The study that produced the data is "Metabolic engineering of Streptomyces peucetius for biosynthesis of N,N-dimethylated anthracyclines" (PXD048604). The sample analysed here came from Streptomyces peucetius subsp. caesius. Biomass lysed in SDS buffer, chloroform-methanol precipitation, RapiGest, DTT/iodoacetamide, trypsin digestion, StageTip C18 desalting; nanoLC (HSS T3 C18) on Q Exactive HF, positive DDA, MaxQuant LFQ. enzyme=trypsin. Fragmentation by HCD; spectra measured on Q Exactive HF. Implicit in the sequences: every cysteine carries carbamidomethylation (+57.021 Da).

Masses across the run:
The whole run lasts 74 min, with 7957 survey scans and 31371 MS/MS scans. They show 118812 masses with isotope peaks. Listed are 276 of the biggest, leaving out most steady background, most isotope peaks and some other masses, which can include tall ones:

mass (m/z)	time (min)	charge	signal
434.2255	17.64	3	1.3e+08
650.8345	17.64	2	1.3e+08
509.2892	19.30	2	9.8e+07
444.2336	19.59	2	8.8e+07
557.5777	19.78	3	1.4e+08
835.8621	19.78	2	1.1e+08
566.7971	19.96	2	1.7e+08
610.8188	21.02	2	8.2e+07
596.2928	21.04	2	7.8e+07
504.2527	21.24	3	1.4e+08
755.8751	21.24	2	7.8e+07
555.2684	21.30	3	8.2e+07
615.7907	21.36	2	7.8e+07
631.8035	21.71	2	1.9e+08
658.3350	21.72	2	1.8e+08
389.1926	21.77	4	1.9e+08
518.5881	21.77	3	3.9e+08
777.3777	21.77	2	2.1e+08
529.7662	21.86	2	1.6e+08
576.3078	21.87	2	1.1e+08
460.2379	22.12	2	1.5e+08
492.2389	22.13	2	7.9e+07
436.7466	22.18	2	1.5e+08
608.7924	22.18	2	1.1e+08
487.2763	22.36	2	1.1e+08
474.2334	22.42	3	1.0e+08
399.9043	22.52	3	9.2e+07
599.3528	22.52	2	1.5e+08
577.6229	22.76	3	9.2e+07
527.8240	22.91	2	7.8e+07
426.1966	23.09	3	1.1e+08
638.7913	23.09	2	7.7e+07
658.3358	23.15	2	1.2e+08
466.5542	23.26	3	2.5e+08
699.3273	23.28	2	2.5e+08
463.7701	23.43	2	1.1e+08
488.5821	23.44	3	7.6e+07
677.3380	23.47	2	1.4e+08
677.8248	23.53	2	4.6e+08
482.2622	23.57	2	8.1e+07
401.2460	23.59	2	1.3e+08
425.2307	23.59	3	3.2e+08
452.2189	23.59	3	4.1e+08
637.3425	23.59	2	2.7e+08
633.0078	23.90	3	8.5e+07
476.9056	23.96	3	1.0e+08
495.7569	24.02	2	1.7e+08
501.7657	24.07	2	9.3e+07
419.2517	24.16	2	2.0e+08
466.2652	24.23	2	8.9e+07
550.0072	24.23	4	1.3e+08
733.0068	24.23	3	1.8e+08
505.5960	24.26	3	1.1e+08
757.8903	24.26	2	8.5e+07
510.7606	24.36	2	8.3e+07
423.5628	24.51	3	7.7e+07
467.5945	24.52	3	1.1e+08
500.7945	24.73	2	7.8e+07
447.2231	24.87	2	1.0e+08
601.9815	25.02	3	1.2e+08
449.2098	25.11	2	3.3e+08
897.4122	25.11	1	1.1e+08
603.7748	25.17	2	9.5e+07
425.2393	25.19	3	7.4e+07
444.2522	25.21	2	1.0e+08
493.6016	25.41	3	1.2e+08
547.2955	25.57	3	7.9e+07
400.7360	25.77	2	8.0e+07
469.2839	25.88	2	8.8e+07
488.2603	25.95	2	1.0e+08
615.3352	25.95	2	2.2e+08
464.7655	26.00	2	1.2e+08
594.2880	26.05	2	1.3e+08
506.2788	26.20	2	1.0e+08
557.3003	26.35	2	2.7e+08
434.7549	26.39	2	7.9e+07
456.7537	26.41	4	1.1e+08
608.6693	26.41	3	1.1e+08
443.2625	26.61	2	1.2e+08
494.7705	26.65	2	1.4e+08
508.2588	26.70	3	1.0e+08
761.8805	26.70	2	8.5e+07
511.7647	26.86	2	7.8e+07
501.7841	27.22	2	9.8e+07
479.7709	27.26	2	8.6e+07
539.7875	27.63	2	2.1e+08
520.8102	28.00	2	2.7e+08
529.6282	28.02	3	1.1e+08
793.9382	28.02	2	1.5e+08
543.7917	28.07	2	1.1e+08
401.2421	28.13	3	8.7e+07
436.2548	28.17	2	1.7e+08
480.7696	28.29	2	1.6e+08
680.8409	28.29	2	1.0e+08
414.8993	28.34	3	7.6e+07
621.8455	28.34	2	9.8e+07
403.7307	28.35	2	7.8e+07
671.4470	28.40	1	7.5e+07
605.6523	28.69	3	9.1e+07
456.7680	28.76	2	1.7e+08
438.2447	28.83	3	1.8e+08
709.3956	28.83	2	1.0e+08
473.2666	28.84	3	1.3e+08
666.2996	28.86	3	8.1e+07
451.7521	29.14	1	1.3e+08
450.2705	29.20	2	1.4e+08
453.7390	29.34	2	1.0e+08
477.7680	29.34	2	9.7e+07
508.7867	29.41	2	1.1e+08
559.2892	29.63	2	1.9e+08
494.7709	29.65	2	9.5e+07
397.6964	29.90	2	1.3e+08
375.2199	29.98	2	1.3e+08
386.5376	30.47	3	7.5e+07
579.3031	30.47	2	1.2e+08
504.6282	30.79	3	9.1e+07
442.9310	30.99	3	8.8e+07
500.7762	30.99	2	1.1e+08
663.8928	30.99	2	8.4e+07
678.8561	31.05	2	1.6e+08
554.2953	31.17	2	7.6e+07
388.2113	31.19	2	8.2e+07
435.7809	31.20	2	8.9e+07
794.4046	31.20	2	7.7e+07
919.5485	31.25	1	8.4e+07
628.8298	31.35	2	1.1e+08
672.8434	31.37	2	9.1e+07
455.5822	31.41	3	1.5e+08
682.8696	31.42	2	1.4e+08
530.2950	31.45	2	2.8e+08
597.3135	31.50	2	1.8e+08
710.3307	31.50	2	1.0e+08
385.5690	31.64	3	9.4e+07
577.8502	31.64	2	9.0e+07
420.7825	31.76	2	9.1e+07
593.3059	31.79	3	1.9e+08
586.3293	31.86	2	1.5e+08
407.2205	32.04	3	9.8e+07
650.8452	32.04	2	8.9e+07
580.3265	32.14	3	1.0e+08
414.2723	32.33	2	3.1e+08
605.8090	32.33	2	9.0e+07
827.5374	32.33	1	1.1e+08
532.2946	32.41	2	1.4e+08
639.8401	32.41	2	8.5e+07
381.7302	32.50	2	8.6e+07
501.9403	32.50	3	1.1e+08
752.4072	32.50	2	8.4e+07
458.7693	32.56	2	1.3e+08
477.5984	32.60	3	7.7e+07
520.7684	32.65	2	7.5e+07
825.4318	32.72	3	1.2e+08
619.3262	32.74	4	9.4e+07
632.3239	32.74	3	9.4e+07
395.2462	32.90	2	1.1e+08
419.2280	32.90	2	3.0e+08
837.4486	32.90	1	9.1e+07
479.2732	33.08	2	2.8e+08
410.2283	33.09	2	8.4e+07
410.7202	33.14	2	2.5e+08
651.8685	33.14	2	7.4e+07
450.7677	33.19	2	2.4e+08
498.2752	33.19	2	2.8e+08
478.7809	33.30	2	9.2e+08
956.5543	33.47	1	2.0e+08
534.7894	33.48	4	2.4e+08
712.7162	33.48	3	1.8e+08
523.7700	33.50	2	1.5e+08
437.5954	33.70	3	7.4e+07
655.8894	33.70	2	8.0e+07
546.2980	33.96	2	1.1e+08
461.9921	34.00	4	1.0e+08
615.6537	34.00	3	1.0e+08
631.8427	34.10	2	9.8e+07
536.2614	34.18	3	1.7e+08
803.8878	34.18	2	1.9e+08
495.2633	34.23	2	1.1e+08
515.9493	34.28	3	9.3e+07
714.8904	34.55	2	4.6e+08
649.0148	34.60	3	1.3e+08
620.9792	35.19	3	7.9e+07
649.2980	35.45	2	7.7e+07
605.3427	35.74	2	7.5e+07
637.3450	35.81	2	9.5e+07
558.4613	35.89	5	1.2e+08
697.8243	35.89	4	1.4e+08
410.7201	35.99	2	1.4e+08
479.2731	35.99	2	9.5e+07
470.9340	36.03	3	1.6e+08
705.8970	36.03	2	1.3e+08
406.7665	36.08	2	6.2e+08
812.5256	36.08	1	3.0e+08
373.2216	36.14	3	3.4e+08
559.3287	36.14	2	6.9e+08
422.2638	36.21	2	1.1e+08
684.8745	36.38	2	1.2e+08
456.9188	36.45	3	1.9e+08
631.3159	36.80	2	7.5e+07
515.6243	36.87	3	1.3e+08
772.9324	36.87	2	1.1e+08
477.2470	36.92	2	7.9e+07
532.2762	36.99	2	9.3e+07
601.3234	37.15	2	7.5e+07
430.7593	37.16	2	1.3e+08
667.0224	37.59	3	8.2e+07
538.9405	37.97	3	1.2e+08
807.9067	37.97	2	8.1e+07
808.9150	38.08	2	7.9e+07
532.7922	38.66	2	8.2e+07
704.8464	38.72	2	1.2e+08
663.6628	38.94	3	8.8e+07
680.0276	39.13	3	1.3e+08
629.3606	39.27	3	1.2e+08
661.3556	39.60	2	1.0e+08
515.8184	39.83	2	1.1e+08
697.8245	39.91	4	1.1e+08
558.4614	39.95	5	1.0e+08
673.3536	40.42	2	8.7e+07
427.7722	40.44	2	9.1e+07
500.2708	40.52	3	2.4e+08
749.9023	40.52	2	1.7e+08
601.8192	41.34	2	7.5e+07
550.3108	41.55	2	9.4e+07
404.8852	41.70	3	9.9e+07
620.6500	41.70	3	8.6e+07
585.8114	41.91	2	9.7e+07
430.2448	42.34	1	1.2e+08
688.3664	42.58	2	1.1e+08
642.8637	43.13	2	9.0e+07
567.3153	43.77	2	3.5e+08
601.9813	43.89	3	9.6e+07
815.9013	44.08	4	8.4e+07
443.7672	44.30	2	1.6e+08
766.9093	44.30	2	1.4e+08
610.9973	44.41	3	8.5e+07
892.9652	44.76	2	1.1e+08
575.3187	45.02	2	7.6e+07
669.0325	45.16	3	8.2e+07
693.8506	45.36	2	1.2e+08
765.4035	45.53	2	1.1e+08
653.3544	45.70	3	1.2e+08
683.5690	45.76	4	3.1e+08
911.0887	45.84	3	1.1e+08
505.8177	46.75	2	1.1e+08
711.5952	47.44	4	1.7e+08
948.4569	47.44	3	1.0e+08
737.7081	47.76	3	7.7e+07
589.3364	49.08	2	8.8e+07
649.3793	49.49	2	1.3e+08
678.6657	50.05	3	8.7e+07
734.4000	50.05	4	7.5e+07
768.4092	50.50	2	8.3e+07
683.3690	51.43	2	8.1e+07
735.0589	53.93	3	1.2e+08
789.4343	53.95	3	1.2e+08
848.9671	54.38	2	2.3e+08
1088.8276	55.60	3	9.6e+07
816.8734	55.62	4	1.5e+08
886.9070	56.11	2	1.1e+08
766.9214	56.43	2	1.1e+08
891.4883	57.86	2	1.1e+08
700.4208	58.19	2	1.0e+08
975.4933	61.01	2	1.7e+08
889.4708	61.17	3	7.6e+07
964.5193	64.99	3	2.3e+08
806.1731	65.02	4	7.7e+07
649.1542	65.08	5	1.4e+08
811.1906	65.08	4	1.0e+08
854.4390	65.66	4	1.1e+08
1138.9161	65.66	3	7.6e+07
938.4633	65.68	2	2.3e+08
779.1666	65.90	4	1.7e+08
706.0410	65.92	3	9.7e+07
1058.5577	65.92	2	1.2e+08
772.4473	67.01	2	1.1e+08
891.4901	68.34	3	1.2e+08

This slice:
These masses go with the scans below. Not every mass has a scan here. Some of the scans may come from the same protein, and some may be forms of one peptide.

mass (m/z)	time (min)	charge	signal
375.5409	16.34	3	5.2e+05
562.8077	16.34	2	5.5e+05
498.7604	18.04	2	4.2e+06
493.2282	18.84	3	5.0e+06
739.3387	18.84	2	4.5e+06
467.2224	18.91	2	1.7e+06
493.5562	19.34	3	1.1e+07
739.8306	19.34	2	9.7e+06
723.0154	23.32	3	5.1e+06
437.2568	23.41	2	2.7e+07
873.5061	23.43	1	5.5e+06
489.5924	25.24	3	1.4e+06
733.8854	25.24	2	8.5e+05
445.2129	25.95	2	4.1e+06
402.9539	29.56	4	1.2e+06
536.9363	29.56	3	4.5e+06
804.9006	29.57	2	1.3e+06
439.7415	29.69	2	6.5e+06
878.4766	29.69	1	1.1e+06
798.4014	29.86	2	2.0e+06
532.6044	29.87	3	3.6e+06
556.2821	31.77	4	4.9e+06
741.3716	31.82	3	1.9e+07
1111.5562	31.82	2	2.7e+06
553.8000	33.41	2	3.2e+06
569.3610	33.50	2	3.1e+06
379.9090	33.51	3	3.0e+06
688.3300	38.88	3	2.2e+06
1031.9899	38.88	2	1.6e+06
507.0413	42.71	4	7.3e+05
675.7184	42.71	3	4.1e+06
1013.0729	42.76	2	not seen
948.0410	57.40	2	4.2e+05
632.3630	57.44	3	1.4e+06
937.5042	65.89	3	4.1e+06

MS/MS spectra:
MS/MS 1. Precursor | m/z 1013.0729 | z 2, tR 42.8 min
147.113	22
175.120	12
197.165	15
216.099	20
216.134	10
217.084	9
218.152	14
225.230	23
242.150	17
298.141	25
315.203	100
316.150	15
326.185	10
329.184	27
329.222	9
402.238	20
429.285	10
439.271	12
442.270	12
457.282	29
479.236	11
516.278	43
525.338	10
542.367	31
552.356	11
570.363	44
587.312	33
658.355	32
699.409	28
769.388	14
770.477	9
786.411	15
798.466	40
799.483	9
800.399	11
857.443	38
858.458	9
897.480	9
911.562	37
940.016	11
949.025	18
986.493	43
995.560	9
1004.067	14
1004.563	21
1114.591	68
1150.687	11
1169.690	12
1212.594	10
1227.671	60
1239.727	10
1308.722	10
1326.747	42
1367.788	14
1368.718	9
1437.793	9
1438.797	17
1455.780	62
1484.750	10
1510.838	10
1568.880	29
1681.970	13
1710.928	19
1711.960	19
Ions assigned:
  147.113 y1
  216.099 int(SQ)
  216.134 b2
  218.152 y2
  242.150 int(QL)
  315.203 y3
  326.185 b3-H2O
  329.184 int(SQL)
  402.238 y4
  429.285 a4
  439.271 b4-H2O
  442.270 int(SQLI)
  457.282 b4
  516.278 y6
  542.367 a5
  552.356 b5-H2O
  570.363 b5
  587.312 y7
  658.355 y8
  699.409 b6
  769.388 y9-NH3
  770.477 a7
  786.411 y9
  798.466 b7
  857.443 y10
  911.562 b8
  940.016 b19 2+
  949.025 y19 2+
  986.493 y11
  1004.067 parent-H2O 2+
  1004.563 parent-NH3 2+
  1114.591 y12
  1150.687 b10-H2O
  1227.671 y13
  1239.727 b11
  1308.722 y14-H2O
  1326.747 y14
  1367.788 b12
  1437.793 y15-H2O
  1455.780 y15
  1568.880 y16
  1681.970 y17
  1710.928 b17
Possible peptides:
1) KSQLIEVIKEAQAAGGSPAK (prob. 99%)

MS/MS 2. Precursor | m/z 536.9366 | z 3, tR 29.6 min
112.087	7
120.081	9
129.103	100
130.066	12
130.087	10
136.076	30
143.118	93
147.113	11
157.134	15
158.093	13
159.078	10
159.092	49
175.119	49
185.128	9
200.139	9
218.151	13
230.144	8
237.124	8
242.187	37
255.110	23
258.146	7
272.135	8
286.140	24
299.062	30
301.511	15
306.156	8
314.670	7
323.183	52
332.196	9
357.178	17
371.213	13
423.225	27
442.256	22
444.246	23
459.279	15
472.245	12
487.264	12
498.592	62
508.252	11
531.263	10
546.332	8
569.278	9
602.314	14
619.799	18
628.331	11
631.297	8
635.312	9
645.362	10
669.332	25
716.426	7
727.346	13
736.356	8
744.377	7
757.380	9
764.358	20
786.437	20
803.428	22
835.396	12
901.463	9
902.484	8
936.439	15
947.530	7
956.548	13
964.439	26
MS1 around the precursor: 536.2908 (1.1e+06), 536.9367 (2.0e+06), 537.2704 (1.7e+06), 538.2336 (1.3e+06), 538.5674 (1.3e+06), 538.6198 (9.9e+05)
Ions assigned:
  112.087 immonium R-NH3
  136.076 immonium Y
  158.093 y1-NH3
  159.092 immonium W
  175.119 y1
  230.144 y4 2+
  255.110 b2-NH3
  272.135 b2
  314.670 y5-NH3 2+
  323.183 y5 2+
  371.213 y3-NH3
  423.225 y7 2+
  442.256 y4-NH3
  459.279 y4
  498.592 y12 3+
  531.263 parent-NH3 3+
  569.278 y9 2+
  619.799 y10 2+
  628.331 y5-NH3
  635.312 b5
  645.362 y5
  669.332 y11 2+
  757.380 y6-NH3
  764.358 b6
  835.396 b7
  936.439 a8
  964.439 b8
Possible peptides:
1) DRVTYEAEWAGRR (prob. 99%)
Source protein: GTPase Der (der, A0ABY6I2Y6)

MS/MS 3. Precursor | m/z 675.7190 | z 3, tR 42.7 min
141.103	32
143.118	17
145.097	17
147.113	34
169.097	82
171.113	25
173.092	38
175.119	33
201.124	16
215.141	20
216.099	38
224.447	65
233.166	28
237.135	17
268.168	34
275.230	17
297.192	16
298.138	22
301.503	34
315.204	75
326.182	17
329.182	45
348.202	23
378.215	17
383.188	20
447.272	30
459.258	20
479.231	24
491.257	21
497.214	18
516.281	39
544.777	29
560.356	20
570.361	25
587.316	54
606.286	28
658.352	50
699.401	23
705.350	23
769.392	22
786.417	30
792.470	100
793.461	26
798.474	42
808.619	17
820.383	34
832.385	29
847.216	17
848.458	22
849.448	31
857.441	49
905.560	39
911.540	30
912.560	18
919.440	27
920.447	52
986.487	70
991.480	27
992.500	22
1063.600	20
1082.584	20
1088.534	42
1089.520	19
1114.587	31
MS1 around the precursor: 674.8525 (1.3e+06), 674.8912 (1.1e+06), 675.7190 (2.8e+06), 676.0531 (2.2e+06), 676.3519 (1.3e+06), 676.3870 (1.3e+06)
Same neutral mass as scan 1, in a different charge state and at about the same time. The peaks in common include that scan's y3, y6, y7, y8, y9, y10, y11 and y12.
Ions assigned:
  147.113 y1
  201.124 y2-NH3
  297.192 y3-H2O
  315.204 y3
  326.182 b3-H2O
  329.182 int(SQL)
  447.272 b8-H2O 2+
  459.258 y5
  516.281 y6
  570.361 b5
  587.316 y7
  658.352 y8
  699.401 b6
  769.392 y9-NH3
  786.417 y9
  798.474 b7
  857.441 y10
  986.487 y11
  1114.587 y12
Possible peptides:
1) KSQLIEVIKEAQAAGGSPAK (prob. 99%)
Probable co-eluting peptide: PLHVLPAPAPALR (2+, m/z 676.42): y1 175.119, b3 348.202, b5 560.356, y8 792.470, y9 905.560

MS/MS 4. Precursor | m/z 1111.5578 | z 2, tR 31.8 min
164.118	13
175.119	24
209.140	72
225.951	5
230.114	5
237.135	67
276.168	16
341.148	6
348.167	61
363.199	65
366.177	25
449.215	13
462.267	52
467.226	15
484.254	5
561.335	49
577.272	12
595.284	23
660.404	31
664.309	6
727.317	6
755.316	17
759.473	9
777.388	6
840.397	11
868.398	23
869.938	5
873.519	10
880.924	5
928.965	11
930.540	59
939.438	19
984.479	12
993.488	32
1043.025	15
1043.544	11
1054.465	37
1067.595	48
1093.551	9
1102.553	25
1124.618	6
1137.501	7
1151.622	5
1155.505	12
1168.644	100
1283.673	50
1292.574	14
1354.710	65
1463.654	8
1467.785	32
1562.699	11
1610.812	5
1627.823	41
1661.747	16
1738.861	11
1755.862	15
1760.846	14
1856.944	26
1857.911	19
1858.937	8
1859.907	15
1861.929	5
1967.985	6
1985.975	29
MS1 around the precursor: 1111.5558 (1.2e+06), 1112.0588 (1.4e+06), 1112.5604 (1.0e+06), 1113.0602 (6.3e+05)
Ions assigned:
  175.119 y1
  209.140 a2
  230.114 int(TQ)
  237.135 b2
  276.168 y2
  348.167 b3-H2O
  363.199 y3
  366.177 b3
  449.215 b4-H2O
  462.267 y4
  467.226 b4
  561.335 y5
  577.272 b5-H2O
  595.284 b5
  660.404 y6
  727.317 a6
  755.316 b6
  759.473 y7
  868.398 b7
  869.938 y16-NH3 2+
  873.519 y8
  880.924 b16 2+
  928.965 y17 2+
  930.540 y9
  939.438 b8
  984.479 y18-H2O 2+
  993.488 y18 2+
  1043.025 y19 2+
  1054.465 b9
  1067.595 y10
  1102.553 parent-H2O 2+
  1137.501 b10-H2O
  1151.622 y11-NH3
  1155.505 b10
  1168.644 y11
  1283.673 y12
  1292.574 b11
  1354.710 y13
  1467.785 y14
  1562.699 b14
  1627.823 y15
  1738.861 y16-NH3
  1760.846 b16
  1856.944 y17
  1859.907 b17
  1985.975 y18
Possible peptides:
1) HVETQCLADTHGNVVVVSTR (prob. 99%)

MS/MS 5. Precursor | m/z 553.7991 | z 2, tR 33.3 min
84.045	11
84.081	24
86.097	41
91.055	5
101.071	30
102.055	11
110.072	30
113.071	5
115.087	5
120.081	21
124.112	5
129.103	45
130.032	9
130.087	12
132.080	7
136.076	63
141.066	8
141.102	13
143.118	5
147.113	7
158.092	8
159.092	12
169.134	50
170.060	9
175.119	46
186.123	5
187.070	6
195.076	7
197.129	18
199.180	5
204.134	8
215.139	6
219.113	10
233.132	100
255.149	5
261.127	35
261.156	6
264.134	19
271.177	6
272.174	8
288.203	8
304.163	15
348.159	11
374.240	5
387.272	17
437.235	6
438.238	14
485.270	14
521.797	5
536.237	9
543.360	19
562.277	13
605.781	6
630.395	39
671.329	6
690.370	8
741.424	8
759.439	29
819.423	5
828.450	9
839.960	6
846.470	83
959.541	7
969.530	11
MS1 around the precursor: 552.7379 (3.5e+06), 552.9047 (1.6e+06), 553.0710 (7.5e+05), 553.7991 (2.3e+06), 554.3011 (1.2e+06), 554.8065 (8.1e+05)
Ions assigned:
  84.045 immonium E-H2O
  86.097 immonium L/I
  102.055 immonium E
  158.092 y1-NH3
  175.119 y1
  197.129 b2-CH4SO
  233.132 a2
  261.127 b2
  271.177 y2-NH3
  288.203 y2
  348.159 b3
  387.272 y3
  521.797 parent-CH4SO 2+
  543.360 y5
  630.395 y6
  741.424 y7-H2O
  759.439 y7
  846.470 y8
Possible peptides:
1) M(ox)LSESGVVLR (prob. 99%)
Source protein: Helix-turn-helix domain-containing protein (OGH68_08015, A0ABY6I597)

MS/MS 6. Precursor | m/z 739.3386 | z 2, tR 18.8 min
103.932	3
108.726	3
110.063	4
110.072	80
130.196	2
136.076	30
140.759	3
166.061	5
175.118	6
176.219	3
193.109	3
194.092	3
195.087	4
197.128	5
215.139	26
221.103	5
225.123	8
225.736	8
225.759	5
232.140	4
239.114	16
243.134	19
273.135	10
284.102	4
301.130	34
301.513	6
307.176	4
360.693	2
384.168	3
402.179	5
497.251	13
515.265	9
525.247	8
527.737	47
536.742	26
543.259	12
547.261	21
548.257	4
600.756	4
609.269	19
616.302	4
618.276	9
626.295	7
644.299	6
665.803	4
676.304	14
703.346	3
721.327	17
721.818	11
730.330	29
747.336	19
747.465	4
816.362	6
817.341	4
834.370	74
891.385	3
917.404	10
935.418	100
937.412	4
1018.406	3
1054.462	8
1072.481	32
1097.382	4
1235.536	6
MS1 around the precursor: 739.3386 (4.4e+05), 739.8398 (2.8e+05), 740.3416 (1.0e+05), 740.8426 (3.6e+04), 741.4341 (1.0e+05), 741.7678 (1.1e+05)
Ions assigned:
  110.072 immonium H
  136.076 immonium Y
  175.118 y1
  215.139 a2
  221.103 int(HT-H2O)
  225.123 b2-H2O
  232.140 y2
  239.114 int(HT)
  243.134 b2
  273.135 int(YH-CO)
  301.130 int(YH)
  384.168 int(YHT-H2O)
  402.179 int(YHT)
  515.265 a4
  525.247 b4-H2O
  527.737 y10-H2O 2+
  536.742 y10 2+
  543.259 b4
  547.261 y5
  609.269 y11-H2O 2+
  618.276 y11 2+
  626.295 b5-H2O
  644.299 b5
  665.803 y12-H2O 2+
  676.304 y6
  730.330 parent-H2O 2+
  747.336 y7
  816.362 y8-H2O
  817.341 y8-NH3
  834.370 y8
  917.404 y9-H2O
  935.418 y9
  1054.462 y10-H2O
  1072.481 y10
  1235.536 y11
Possible peptides:
1) ELYHTSAESNNGR (prob. 99%)

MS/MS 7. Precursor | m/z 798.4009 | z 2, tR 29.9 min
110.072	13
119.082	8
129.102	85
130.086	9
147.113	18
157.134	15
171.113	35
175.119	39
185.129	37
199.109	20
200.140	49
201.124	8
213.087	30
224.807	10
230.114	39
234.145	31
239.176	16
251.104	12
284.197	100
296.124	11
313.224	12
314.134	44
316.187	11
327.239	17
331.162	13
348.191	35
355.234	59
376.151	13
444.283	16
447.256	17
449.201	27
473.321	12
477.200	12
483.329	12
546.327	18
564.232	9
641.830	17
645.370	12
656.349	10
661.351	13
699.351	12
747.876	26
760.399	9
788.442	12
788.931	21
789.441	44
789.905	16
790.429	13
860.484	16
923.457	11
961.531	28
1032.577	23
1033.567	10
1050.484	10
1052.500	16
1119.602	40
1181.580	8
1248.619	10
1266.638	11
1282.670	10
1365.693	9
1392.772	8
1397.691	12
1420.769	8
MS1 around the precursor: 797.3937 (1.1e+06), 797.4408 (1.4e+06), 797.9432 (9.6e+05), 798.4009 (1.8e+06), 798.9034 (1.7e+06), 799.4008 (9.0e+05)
Ions assigned:
  129.102 y1-H2O
  130.086 y1-NH3
  147.113 y1
  171.113 a2
  199.109 b2
  234.145 y2
  296.124 b3-H2O
  314.134 b3
  331.162 y3-NH3
  348.191 y3
  376.151 int(PDY)
  447.256 y4
  449.201 a4
  477.200 b4
  546.327 y5
  564.232 b5
  641.830 y12 2+
  661.351 y6
  699.351 y13 2+
  747.876 y14 2+
  789.441 y7
  860.484 y8
  961.531 y9
  1032.577 y10
  1050.484 b10
  1119.602 y11
  1248.619 b12
  1282.670 y12
  1397.691 y13
Possible peptides:
1) TPDYSATAKDVVNSK (prob. 99%)
Probable co-eluting peptide: TQVTIEYDGDKAVR (2+, m/z 797.91): y1 175.119, b2 230.114, y4 473.321, y6 645.370, y7 760.399, y8 923.457, y9 1052.500, y11 1266.638

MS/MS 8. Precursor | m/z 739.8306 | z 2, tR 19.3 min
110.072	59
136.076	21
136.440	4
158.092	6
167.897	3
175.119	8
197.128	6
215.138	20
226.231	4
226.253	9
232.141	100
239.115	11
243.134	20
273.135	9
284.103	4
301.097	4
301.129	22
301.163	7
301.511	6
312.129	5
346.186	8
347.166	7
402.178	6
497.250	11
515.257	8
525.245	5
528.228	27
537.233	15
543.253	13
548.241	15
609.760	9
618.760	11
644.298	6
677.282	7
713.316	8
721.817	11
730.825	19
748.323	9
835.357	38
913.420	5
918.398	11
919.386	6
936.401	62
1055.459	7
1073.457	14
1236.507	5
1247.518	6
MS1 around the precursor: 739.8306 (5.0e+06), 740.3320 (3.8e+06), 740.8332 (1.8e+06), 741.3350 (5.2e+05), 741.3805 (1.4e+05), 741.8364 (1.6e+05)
Relative to scan 6, this peptide measures about 0.98 Da heavier. The peaks in common include scan 6's b2, b4, b5, y1 and y2. Shifted by that mass: scan 6's y5 to 548.241, y6 to 677.282, y7 to 748.323, y8 to 835.357, y9 to 936.401.
Ions assigned:
  110.072 immonium H
  136.076 immonium Y
  158.092 y1-NH3
  175.119 y1
  215.138 a2
  232.141 y2
  239.115 int(HT)
  243.134 b2
  273.135 int(YH-CO)
  301.129 int(YH)
  347.166 y3
  402.178 int(YHT)
  515.257 a4
  525.245 b4-H2O
  528.228 y10-H2O 2+
  537.233 y10 2+
  543.253 b4
  548.241 y5
  609.760 y11-H2O 2+
  618.760 y11 2+
  644.298 b5
  677.282 y6
  713.316 b6-H2O
  730.825 parent-H2O 2+
  748.323 y7
  835.357 y8
  918.398 y9-H2O
  919.386 y9-NH3
  936.401 y9
  1055.459 y10-H2O
  1073.457 y10
  1236.507 y11
  1247.518 b11
Possible peptides:
1) ELYHTSAESNN(deam)GR (prob. 99%)

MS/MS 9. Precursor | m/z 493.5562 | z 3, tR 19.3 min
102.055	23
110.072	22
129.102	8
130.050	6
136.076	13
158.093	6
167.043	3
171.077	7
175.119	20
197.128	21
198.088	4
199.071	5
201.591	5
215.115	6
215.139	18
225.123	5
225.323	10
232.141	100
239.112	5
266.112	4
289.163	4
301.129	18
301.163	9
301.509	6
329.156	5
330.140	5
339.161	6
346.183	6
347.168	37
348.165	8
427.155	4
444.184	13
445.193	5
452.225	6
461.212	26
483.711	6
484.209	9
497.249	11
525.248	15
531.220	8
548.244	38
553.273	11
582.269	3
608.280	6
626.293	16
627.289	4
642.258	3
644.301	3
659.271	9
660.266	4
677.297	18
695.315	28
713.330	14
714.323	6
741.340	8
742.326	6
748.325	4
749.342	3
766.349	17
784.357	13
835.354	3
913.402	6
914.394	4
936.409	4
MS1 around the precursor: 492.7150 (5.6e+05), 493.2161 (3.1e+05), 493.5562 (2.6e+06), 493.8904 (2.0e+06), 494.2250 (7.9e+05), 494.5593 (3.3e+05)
Same neutral mass as scan 8, in a different charge state and at about the same time. Shared peaks include scan 8's b5, y1, y2, y3, y5, y7, y8 and y9.
Ions assigned:
  102.055 a1
  110.072 immonium H
  136.076 immonium Y
  158.093 y1-NH3
  175.119 y1
  215.115 y2-NH3
  215.139 a2
  225.123 b2-H2O
  232.141 y2
  239.112 int(HT)
  266.112 y5-NH3 2+
  301.129 int(YH)
  329.156 y3-H2O
  330.140 y3-NH3
  347.168 y3
  444.184 y4-NH3
  461.212 y4
  525.248 b4-H2O
  531.220 y5-NH3
  548.244 y5
  626.293 b5-H2O
  644.301 b5
  659.271 y6-H2O
  660.266 y6-NH3
  713.330 b6-H2O
  748.325 y7
  784.357 b7-H2O
  835.354 y8
  913.402 b8-H2O
  936.409 y9
Possible peptides:
1) ELYHTSAESNN(deam)GR (prob. 98%)

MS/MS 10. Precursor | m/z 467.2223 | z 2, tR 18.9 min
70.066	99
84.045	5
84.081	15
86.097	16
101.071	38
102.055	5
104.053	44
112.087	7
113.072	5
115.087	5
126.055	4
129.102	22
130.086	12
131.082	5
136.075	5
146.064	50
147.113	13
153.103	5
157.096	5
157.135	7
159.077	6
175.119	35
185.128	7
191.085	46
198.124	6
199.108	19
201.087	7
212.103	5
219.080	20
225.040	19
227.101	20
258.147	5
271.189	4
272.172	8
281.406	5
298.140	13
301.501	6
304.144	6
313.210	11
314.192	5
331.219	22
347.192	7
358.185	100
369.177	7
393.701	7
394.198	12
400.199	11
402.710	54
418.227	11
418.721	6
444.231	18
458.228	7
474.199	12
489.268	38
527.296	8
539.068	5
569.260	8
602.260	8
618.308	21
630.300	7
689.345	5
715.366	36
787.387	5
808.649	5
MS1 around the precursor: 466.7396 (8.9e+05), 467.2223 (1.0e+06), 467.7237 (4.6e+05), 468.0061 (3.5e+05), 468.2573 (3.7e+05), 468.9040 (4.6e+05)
Ions assigned:
  70.066 immonium P
  84.045 immonium E-H2O
  84.081 immonium K-NH3
  102.055 immonium E
  104.053 immonium M
  129.102 y1-H2O
  130.086 y1-NH3
  147.113 y1
  191.085 a2
  199.108 int(PE-CO)
  201.087 int(EA)
  219.080 b2
  227.101 int(PE)
  258.147 y2-H2O
  298.140 int(PEA)
  347.192 y3
  358.185 y7 2+
  369.177 int(PEAA)
  418.227 y4
  489.268 y5
  569.260 int(PEAAAE)
  618.308 y6
  715.366 y7
Possible peptides:
1) MSPEAAAEK (prob. 99%)

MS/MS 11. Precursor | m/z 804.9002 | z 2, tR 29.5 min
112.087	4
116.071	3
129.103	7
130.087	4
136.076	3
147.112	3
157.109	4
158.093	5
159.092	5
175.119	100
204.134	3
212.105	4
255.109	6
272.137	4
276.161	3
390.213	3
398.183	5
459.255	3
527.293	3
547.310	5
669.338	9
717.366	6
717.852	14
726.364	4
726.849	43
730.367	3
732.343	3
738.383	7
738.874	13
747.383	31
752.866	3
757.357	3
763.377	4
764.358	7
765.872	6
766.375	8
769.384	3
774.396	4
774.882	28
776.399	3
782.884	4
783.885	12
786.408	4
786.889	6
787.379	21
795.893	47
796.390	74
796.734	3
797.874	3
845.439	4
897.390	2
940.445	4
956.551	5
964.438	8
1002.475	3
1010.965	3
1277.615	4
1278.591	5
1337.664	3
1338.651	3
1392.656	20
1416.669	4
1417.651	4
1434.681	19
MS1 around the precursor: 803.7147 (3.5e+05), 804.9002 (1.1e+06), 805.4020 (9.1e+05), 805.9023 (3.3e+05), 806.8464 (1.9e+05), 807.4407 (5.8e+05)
Same neutral mass as scan 2, in a different charge state and at about the same time. Shared peaks include scan 2's b2, b6, b8, y1 and y11 2+.
Ions assigned:
  112.087 immonium R-NH3
  136.076 immonium Y
  157.109 y1-H2O
  158.093 y1-NH3
  159.092 immonium W
  175.119 y1
  255.109 b2-NH3
  272.137 b2
  669.338 y11 2+
  717.852 b12 2+
  738.383 y12-H2O 2+
  738.874 y12-NH3 2+
  747.383 y12 2+
  764.358 b6
  774.396 y6
  795.893 parent-H2O 2+
  796.390 parent-NH3 2+
  845.439 y7
  964.438 b8
  1278.591 b11
  1337.664 y11
  1416.669 b12-H2O
  1417.651 b12-NH3
  1434.681 b12
Possible peptides:
1) DRVTYEAEWAGRR (prob. 99%)
Source protein: GTPase Der (der, A0ABY6I2Y6)

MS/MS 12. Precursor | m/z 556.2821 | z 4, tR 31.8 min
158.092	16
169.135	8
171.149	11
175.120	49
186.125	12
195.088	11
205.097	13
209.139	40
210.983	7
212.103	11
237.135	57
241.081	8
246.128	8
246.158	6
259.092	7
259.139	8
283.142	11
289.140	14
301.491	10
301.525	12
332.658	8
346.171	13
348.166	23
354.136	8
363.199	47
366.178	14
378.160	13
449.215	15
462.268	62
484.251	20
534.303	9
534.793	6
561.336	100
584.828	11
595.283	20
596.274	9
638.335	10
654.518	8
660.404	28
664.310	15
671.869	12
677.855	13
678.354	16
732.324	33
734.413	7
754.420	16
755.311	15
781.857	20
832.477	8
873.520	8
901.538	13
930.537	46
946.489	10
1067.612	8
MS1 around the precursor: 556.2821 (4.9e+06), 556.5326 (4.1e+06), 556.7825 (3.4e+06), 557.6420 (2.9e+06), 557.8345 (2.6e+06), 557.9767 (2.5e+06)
Same neutral mass as scan 4, at another charge and at about the same time. Shared peaks include that scan's y1, y3, y4, y5, y6, y8, y9 and y10.
Ions assigned:
  158.092 y1-NH3
  175.120 y1
  195.088 int(HG)
  209.139 a2
  237.135 b2
  259.139 y2-NH3
  289.140 b5-H2O 2+
  346.171 y3-NH3
  348.166 b3-H2O
  363.199 y3
  366.178 b3
  378.160 b6 2+
  449.215 b4-H2O
  462.268 y4
  534.303 y10 2+
  561.336 y5
  584.828 y11 2+
  595.283 b5
  660.404 y6
  677.855 y13 2+
  678.354 y13 2+ iso1
  732.324 b13 2+
  755.311 b6
  781.857 b14 2+
  873.520 y8
  930.537 y9
  1067.612 y10
Possible peptides:
1) HVETQCLADTHGNVVVVSTR (prob. 99%)

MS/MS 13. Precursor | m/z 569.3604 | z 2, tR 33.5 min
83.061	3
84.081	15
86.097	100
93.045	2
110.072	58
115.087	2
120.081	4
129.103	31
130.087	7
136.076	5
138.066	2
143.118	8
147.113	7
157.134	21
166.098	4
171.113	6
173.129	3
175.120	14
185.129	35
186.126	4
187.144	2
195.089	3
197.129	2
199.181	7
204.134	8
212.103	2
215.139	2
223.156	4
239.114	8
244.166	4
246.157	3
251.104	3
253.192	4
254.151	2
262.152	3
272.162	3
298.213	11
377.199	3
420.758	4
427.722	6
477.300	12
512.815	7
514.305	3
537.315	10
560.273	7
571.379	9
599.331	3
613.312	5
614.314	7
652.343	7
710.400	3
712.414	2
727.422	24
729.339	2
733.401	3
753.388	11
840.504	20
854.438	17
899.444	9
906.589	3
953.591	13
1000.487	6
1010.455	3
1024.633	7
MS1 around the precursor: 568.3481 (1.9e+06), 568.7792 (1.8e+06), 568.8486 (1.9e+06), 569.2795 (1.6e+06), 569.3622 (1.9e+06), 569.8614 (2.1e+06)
Ions assigned:
  84.081 immonium K-NH3
  86.097 immonium L/I
  129.103 y1-H2O
  130.087 y1-NH3
  143.118 int(IG-CO)
  147.113 y1
  157.134 a2
  171.113 int(IG)
  185.129 b2
  186.126 y2-H2O
  204.134 y2
  212.103 int(PN)
  298.213 b3
  420.758 y8 2+
  477.300 y9 2+
  512.815 y10 2+
  514.305 y5
  710.400 y7-NH3
  727.422 y7
  840.504 y8
  953.591 y9
  1024.633 y10
Possible peptides:
1) IALIGRPNVGK (prob. 99%)
Source protein: GTPase Der (der, A0ABY6I2Y6)

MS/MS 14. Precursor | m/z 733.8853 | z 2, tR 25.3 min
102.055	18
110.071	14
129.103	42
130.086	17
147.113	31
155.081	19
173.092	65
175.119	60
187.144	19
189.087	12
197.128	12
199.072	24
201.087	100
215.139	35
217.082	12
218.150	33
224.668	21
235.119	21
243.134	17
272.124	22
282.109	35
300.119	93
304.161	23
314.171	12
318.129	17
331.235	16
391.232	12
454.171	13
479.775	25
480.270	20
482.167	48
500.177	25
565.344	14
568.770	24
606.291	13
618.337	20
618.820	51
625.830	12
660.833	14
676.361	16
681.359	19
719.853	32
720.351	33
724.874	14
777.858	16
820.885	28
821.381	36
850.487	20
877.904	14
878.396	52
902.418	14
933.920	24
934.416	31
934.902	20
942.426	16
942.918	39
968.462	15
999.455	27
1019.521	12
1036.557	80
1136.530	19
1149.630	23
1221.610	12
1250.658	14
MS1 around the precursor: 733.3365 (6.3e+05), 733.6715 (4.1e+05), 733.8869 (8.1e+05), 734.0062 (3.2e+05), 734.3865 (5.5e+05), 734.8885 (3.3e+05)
Ions assigned:
  102.055 immonium E
  110.071 immonium H
  129.103 y1-H2O
  130.086 y1-NH3
  147.113 y1
  189.087 a2
  199.072 b2-H2O
  217.082 b2
  218.150 y2
  300.119 b3-H2O
  318.129 b3
  331.235 y3
  565.344 y5
  568.770 b10 2+
  660.833 b12 2+
  676.361 y12 2+
  724.874 parent-H2O 2+
  850.487 y7
  902.418 b8
  1019.521 y9-NH3
  1036.557 y9
  1136.530 b10
  1149.630 y10
Possible peptides:
1) DTTLGEERPHLAK (prob. 99%)

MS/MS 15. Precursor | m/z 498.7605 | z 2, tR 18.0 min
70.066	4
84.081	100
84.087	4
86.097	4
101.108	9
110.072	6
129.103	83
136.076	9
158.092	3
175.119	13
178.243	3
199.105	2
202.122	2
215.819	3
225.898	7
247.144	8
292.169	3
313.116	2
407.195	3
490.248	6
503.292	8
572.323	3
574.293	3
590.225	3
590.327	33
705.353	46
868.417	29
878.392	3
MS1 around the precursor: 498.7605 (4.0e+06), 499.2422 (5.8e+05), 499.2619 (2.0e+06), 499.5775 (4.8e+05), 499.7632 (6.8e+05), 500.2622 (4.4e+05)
Ions assigned:
  84.081 immonium K-NH3
  86.097 immonium L/I
  101.108 a1
  136.076 immonium Y
  158.092 y1-NH3
  175.119 y1
  292.169 b2
  407.195 b3
  490.248 parent-NH3 2+
  503.292 y5
  590.327 y6
  705.353 y7
  868.417 y8
Possible peptides:
1) KYDSGASIR (prob. 99%)
Source protein: Helix-turn-helix domain-containing protein (OGH68_08015, A0ABY6I597)

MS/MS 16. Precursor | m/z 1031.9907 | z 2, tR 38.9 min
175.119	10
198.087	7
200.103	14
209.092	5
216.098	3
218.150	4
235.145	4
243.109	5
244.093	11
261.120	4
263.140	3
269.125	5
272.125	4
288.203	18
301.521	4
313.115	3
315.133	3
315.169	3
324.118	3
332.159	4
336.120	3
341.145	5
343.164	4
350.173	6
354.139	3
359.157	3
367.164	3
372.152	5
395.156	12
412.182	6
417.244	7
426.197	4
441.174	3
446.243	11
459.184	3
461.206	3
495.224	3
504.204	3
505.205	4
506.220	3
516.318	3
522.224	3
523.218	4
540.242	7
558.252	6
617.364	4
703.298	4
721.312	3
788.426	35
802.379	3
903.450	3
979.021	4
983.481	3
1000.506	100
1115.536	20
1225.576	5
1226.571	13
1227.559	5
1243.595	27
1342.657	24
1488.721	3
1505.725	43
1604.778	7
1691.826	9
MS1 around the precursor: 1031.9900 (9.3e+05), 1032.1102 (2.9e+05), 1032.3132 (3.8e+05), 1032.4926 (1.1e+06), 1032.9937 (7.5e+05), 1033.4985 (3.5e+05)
Ions assigned:
  175.119 y1
  200.103 int(AQ)
  216.098 a3
  235.145 int(VY-CO)
  244.093 b3
  263.140 int(VY)
  288.203 y2
  315.133 int(DAQ)
  315.169 int(QSV)
  332.159 int(SVY-H2O)
  341.145 int(QDP)
  343.164 int(VQD)
  350.173 int(SVY)
  354.139 b4-H2O
  372.152 b4
  417.244 y3
  441.174 b5-H2O
  459.184 b5
  516.318 y4
  540.242 b6-H2O
  558.252 b6
  617.364 y5
  703.298 b7-H2O
  721.312 b7
  788.426 y7
  802.379 b8-H2O
  903.450 y8
  983.481 y9-NH3
  1000.506 y9
  1115.536 y10
  1225.576 y11-H2O
  1226.571 y11-NH3
  1243.595 y11
  1342.657 y12
  1505.725 y13
  1691.826 y15
Possible peptides:
1) GDAQSVYVQDPDGNTVELR (prob. 99%)

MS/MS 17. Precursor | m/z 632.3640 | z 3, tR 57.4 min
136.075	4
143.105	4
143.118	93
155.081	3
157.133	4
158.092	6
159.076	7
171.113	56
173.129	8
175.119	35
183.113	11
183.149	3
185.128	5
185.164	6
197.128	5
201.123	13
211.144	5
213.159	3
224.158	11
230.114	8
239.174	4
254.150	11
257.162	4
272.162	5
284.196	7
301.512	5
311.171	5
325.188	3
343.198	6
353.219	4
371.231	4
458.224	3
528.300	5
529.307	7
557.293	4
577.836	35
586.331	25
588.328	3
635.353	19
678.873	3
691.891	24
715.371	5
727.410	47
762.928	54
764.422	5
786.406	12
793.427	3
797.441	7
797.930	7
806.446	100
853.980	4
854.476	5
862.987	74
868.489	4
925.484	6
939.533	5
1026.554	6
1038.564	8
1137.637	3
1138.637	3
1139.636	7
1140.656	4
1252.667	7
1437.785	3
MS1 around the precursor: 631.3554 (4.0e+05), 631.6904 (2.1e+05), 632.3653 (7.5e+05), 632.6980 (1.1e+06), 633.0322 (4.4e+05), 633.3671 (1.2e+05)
Ions assigned:
  143.118 a2
  155.081 int(GP)
  157.133 int(AL-CO)
  158.092 y1-NH3
  159.076 int(SA)
  171.113 b2
  173.129 int(LS-CO)
  175.119 y1
  183.113 int(LS-H2O)
  185.128 int(AL)
  185.164 int(VL-CO)
  201.123 int(LS)
  213.159 int(VL)
  230.114 int(SAA)
  254.150 int(LSA-H2O)
  257.162 y2-NH3
  272.162 int(LSA)
  284.196 b3
  343.198 int(LSAA)
  353.219 b4-H2O
  371.231 b4
  528.300 y10 2+
  529.307 y5
  577.836 y11 2+
  586.331 y6
  635.353 y12 2+
  691.891 y13 2+
  715.371 y7
  727.410 y14 2+
  762.928 y15 2+
  786.406 y8
  797.441 y16-H2O 2+
  797.930 y16-NH3 2+
  806.446 y16 2+
  853.980 y17-H2O 2+
  854.476 y17-NH3 2+
  862.987 y17 2+
  925.484 y9-NH3
  1038.564 y10-NH3
  1137.637 y11-NH3
  1138.637 y11-NH3 iso1
  1252.667 y12-NH3
Possible peptides:
1) AVLSAALDVIRAEGPSAVR (prob. 99%)

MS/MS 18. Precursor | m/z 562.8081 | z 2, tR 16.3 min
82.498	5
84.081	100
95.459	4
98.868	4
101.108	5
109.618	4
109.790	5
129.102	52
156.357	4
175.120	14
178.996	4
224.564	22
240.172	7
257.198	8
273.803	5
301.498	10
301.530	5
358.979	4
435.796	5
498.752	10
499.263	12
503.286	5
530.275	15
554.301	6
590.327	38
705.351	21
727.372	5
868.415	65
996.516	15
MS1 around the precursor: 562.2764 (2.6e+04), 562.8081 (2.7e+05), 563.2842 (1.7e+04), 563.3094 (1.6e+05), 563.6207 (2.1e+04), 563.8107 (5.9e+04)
Compared with scan 15, this peptide measures about 128.10 Da heavier. Recurring here: that scan's y1, y5, y6, y7 and y8.
Ions assigned:
  84.081 immonium K-NH3
  101.108 a1
  175.120 y1
  240.172 b2-NH3
  257.198 b2
  498.752 y9 2+
  503.286 y5
  554.301 parent-NH3 2+
  590.327 y6
  705.351 y7
  868.415 y8
  996.516 y9
Possible peptides:
1) KKYDSGASIR (prob. 99%)
Source protein: Helix-turn-helix domain-containing protein (OGH68_08015, A0ABY6I597)

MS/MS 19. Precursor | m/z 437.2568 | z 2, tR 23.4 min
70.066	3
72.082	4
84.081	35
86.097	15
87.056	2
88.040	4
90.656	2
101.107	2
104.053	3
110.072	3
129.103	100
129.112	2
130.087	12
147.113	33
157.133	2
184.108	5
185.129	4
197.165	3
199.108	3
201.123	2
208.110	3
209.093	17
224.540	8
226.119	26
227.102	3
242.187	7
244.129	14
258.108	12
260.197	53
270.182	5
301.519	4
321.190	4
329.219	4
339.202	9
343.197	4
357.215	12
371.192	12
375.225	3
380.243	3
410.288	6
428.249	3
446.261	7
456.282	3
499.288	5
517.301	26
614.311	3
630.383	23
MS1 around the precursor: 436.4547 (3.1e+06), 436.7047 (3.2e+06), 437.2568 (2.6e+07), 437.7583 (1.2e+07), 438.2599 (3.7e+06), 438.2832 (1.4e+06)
Ions assigned:
  84.081 immonium K-NH3
  86.097 immonium L/I
  88.040 a1
  101.107 immonium K
  129.103 y1-H2O
  130.087 y1-NH3
  147.113 y1
  157.133 int(LA-CO)
  185.129 int(LA)
  226.119 b2-H2O
  227.102 b2-NH3
  242.187 y2-H2O
  244.129 b2
  258.108 int(AAD)
  260.197 y2
  329.219 a3
  339.202 b3-H2O
  357.215 b3
  371.192 int(LAAD)
  375.225 y3
  428.249 b4
  446.261 y4
  499.288 b5
  517.301 y5
  614.311 b6
  630.383 y6
Possible peptides:
1) DKLAADLK (prob. 99%)
Source protein: Helix-turn-helix domain-containing protein (OGH68_08015, A0ABY6I597)

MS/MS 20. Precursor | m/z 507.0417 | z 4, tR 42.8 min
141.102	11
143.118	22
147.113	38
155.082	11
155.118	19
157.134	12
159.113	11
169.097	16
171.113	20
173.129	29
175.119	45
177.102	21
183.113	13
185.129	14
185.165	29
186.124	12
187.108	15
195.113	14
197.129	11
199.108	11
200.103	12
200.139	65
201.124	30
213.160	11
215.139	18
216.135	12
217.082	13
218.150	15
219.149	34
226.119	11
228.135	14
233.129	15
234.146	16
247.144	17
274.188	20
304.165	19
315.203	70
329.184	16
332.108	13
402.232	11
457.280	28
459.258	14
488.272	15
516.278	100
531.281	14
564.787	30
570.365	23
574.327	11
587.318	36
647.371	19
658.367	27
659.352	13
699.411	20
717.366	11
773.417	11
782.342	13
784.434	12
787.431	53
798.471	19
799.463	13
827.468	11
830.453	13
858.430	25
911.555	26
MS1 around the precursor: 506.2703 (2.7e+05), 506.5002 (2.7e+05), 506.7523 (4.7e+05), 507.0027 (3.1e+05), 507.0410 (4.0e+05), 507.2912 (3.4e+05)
Same neutral mass as scan 3, in a different charge state and at about the same time. Recurring here: that scan's b5, b6, b7, y1, y3, y5, y6 and y7.
Ions assigned:
  147.113 y1
  199.108 b2-NH3
  200.103 int(AAG)
  200.139 y2-H2O
  201.124 y2-NH3
  216.135 b2
  218.150 y2
  315.203 y3
  329.184 int(SQL)
  402.232 y4
  457.280 b4
  459.258 y5
  516.278 y6
  570.365 b5
  587.318 y7
  699.411 b6
  798.471 b7
  911.555 b8
Possible peptides:
1) KSQLIEVIKEAQAAGGSPAK (prob. 99%)

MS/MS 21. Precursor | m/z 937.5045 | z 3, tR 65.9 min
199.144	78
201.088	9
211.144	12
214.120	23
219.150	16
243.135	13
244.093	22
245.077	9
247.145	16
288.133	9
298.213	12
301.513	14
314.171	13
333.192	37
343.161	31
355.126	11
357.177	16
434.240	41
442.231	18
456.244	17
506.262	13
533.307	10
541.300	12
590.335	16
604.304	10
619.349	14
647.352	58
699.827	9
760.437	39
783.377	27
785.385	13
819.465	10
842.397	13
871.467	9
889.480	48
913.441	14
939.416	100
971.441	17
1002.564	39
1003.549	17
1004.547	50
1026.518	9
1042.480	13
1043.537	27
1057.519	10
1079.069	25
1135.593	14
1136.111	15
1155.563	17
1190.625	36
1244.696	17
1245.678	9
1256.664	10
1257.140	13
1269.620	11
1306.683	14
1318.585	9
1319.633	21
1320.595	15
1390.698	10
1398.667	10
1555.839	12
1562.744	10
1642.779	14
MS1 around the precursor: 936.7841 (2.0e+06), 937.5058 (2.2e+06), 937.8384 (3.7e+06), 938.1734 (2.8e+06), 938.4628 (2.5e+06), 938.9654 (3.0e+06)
Ions assigned:
  199.144 b2
  214.120 int(VN)
  243.135 int(EL)
  244.093 int(NE)
  245.077 int(DE)
  288.133 int(TW)
  298.213 b3
  333.192 y2
  343.161 int(VNE)
  357.177 int(NEL)
  434.240 y3
  442.231 int(VVNE)
  456.244 int(VNEL)
  533.307 y4
  541.300 b5
  590.335 y5
  647.352 y6
  760.437 y7
  871.467 y8-H2O
  889.480 y8
  1002.564 y9
  1043.537 y19 2+
  1079.069 y20 2+
  1244.696 y11
  1257.140 y23 2+
  1306.683 y24 2+
  1555.839 y14
Possible peptides:
1) VVVNELAGTTRDPVDELIELGGVTWK (prob. 70%)
2) VVVNEIAGTTRDPVDELIELGGVTWK (prob. 25%)
Source protein: GTPase Der (der, A0ABY6I2Y6)
Probable co-eluting peptide: ALEGDAEWGQTVLDLMK (2+, m/z 938.46): b3 314.171, y4 506.262, y5 619.349, y7 819.465, y9 1004.547, y10 1190.625, y12 1390.698, y14 1562.744

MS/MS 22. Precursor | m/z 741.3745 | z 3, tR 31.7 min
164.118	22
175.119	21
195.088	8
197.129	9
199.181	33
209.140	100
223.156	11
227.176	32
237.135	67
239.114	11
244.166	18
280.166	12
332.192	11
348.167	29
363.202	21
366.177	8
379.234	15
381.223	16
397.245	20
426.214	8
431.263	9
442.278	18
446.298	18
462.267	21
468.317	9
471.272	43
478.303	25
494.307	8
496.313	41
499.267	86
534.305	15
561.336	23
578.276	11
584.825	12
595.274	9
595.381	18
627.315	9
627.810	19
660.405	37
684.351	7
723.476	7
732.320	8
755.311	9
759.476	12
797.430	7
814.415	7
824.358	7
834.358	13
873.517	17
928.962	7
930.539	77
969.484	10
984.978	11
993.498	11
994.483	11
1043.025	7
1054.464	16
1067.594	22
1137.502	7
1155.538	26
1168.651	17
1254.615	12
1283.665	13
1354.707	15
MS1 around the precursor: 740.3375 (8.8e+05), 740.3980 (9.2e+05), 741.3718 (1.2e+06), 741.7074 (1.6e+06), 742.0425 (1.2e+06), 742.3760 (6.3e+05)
Same neutral mass as scan 4, at another charge and at about the same time. The peaks in common include that scan's y9, y10, y11, y12, y13, y17 2+, y18 2+ and y19 2+.
Ions assigned:
  175.119 y1
  195.088 int(HG)
  209.140 a2
  237.135 b2
  239.114 int(TH)
  348.167 b3-H2O
  363.202 y3
  366.177 b3
  462.267 y4
  534.305 y10 2+
  561.336 y5
  584.825 y11 2+
  660.405 y6
  732.320 b13 2+
  755.311 b6
  759.476 y7
  814.415 y15 2+
  873.517 y8
  928.962 y17 2+
  930.539 y9
  984.978 y18-NH3 2+
  993.498 y18 2+
  1043.025 y19 2+
  1054.464 b9
  1067.594 y10
  1137.502 b10-H2O
  1168.651 y11
  1283.665 y12
  1354.707 y13
Possible peptides:
1) HVETQCLADTHGNVVVVSTR (prob. 99%)

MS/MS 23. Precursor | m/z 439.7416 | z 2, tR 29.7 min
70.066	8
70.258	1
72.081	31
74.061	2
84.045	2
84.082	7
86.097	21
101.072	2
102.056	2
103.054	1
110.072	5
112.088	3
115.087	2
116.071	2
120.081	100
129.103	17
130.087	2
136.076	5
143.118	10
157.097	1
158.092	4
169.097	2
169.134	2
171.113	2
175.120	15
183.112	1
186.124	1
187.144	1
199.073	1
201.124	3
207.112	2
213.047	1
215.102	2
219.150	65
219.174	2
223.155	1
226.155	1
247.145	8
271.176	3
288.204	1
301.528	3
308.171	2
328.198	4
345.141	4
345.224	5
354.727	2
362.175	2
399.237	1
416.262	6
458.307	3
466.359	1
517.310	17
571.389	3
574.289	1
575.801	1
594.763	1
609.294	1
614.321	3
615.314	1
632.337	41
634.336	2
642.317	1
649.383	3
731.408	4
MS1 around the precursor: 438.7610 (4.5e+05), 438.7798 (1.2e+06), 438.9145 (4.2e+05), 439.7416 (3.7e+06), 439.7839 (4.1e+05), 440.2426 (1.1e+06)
Ions assigned:
  72.081 immonium V
  74.061 immonium T
  86.097 immonium L/I
  112.088 immonium R-NH3
  120.081 immonium F
  143.118 int(GI-CO)
  158.092 y1-NH3
  171.113 int(GI)
  175.120 y1
  215.102 int(VD)
  219.150 a2
  247.145 b2
  271.176 y2-NH3
  288.204 y2
  328.198 y3-NH3
  345.141 int(DTAG)
  345.224 y3
  362.175 b3
  399.237 y4-NH3
  416.262 y4
  517.310 y5
  615.314 y6-NH3
  632.337 y6
  731.408 y7
Possible peptides:
1) FVDTAGIR (prob. 99%)
Source protein: GTPase Der (der, A0ABY6I2Y6)

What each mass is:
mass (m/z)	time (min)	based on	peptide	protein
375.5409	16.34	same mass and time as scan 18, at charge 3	KKYDSGASIR	Helix-turn-helix domain-containing protein (A0ABY6I597)
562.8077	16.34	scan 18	KKYDSGASIR	Helix-turn-helix domain-containing protein (A0ABY6I597)
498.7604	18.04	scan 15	KYDSGASIR	Helix-turn-helix domain-containing protein (A0ABY6I597)
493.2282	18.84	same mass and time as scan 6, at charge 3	ELYHTSAESNNGR	-
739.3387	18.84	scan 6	ELYHTSAESNNGR	-
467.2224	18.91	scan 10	MSPEAAAEK	-
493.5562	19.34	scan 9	ELYHTSAESNN(deam)GR	-
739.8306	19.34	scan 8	ELYHTSAESNN(deam)GR	-
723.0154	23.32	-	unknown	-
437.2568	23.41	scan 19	DKLAADLK	Helix-turn-helix domain-containing protein (A0ABY6I597)
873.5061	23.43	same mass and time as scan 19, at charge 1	DKLAADLK	Helix-turn-helix domain-containing protein (A0ABY6I597)
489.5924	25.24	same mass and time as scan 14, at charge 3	DTTLGEERPHLAK	-
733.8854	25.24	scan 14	DTTLGEERPHLAK	-
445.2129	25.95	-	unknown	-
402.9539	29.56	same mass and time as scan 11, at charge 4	DRVTYEAEWAGRR	der
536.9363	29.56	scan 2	DRVTYEAEWAGRR	der
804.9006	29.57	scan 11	DRVTYEAEWAGRR	der
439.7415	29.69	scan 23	FVDTAGIR	der
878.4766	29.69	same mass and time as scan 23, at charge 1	FVDTAGIR	der
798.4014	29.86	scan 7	TPDYSATAKDVVNSK	-
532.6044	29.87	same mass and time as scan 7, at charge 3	TPDYSATAKDVVNSK	-
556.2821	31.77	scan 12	HVETQCLADTHGNVVVVSTR	-
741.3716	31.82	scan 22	HVETQCLADTHGNVVVVSTR	-
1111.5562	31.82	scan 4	HVETQCLADTHGNVVVVSTR	-
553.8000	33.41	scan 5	M(ox)LSESGVVLR	Helix-turn-helix domain-containing protein (A0ABY6I597)
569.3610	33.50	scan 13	IALIGRPNVGK	der
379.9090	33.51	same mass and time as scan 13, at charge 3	IALIGRPNVGK	der
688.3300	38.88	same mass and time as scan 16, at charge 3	GDAQSVYVQDPDGNTVELR	-
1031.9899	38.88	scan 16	GDAQSVYVQDPDGNTVELR	-
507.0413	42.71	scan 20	KSQLIEVIKEAQAAGGSPAK	-
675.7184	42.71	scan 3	KSQLIEVIKEAQAAGGSPAK	-
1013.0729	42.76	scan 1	KSQLIEVIKEAQAAGGSPAK	-
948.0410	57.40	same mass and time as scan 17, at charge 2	AVLSAALDVIRAEGPSAVR	-
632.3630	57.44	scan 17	AVLSAALDVIRAEGPSAVR	-
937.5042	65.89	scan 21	VVVNELAGTTRDPVDELIELGGVTWK (I or L uncertain)	der

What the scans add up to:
- Scans 2, 11, 13, 21 and 23: 4 peptides of GTPase Der (der, A0ABY6I2Y6). These scans cover residues 81-93, 222-232 and 245-278 of its 482 residues.
- Scans 5, 15, 18 and 19: 4 peptides of Helix-turn-helix domain-containing protein (OGH68_08015, A0ABY6I597). These scans cover residues 17-34 and 50-59 of its 73 residues.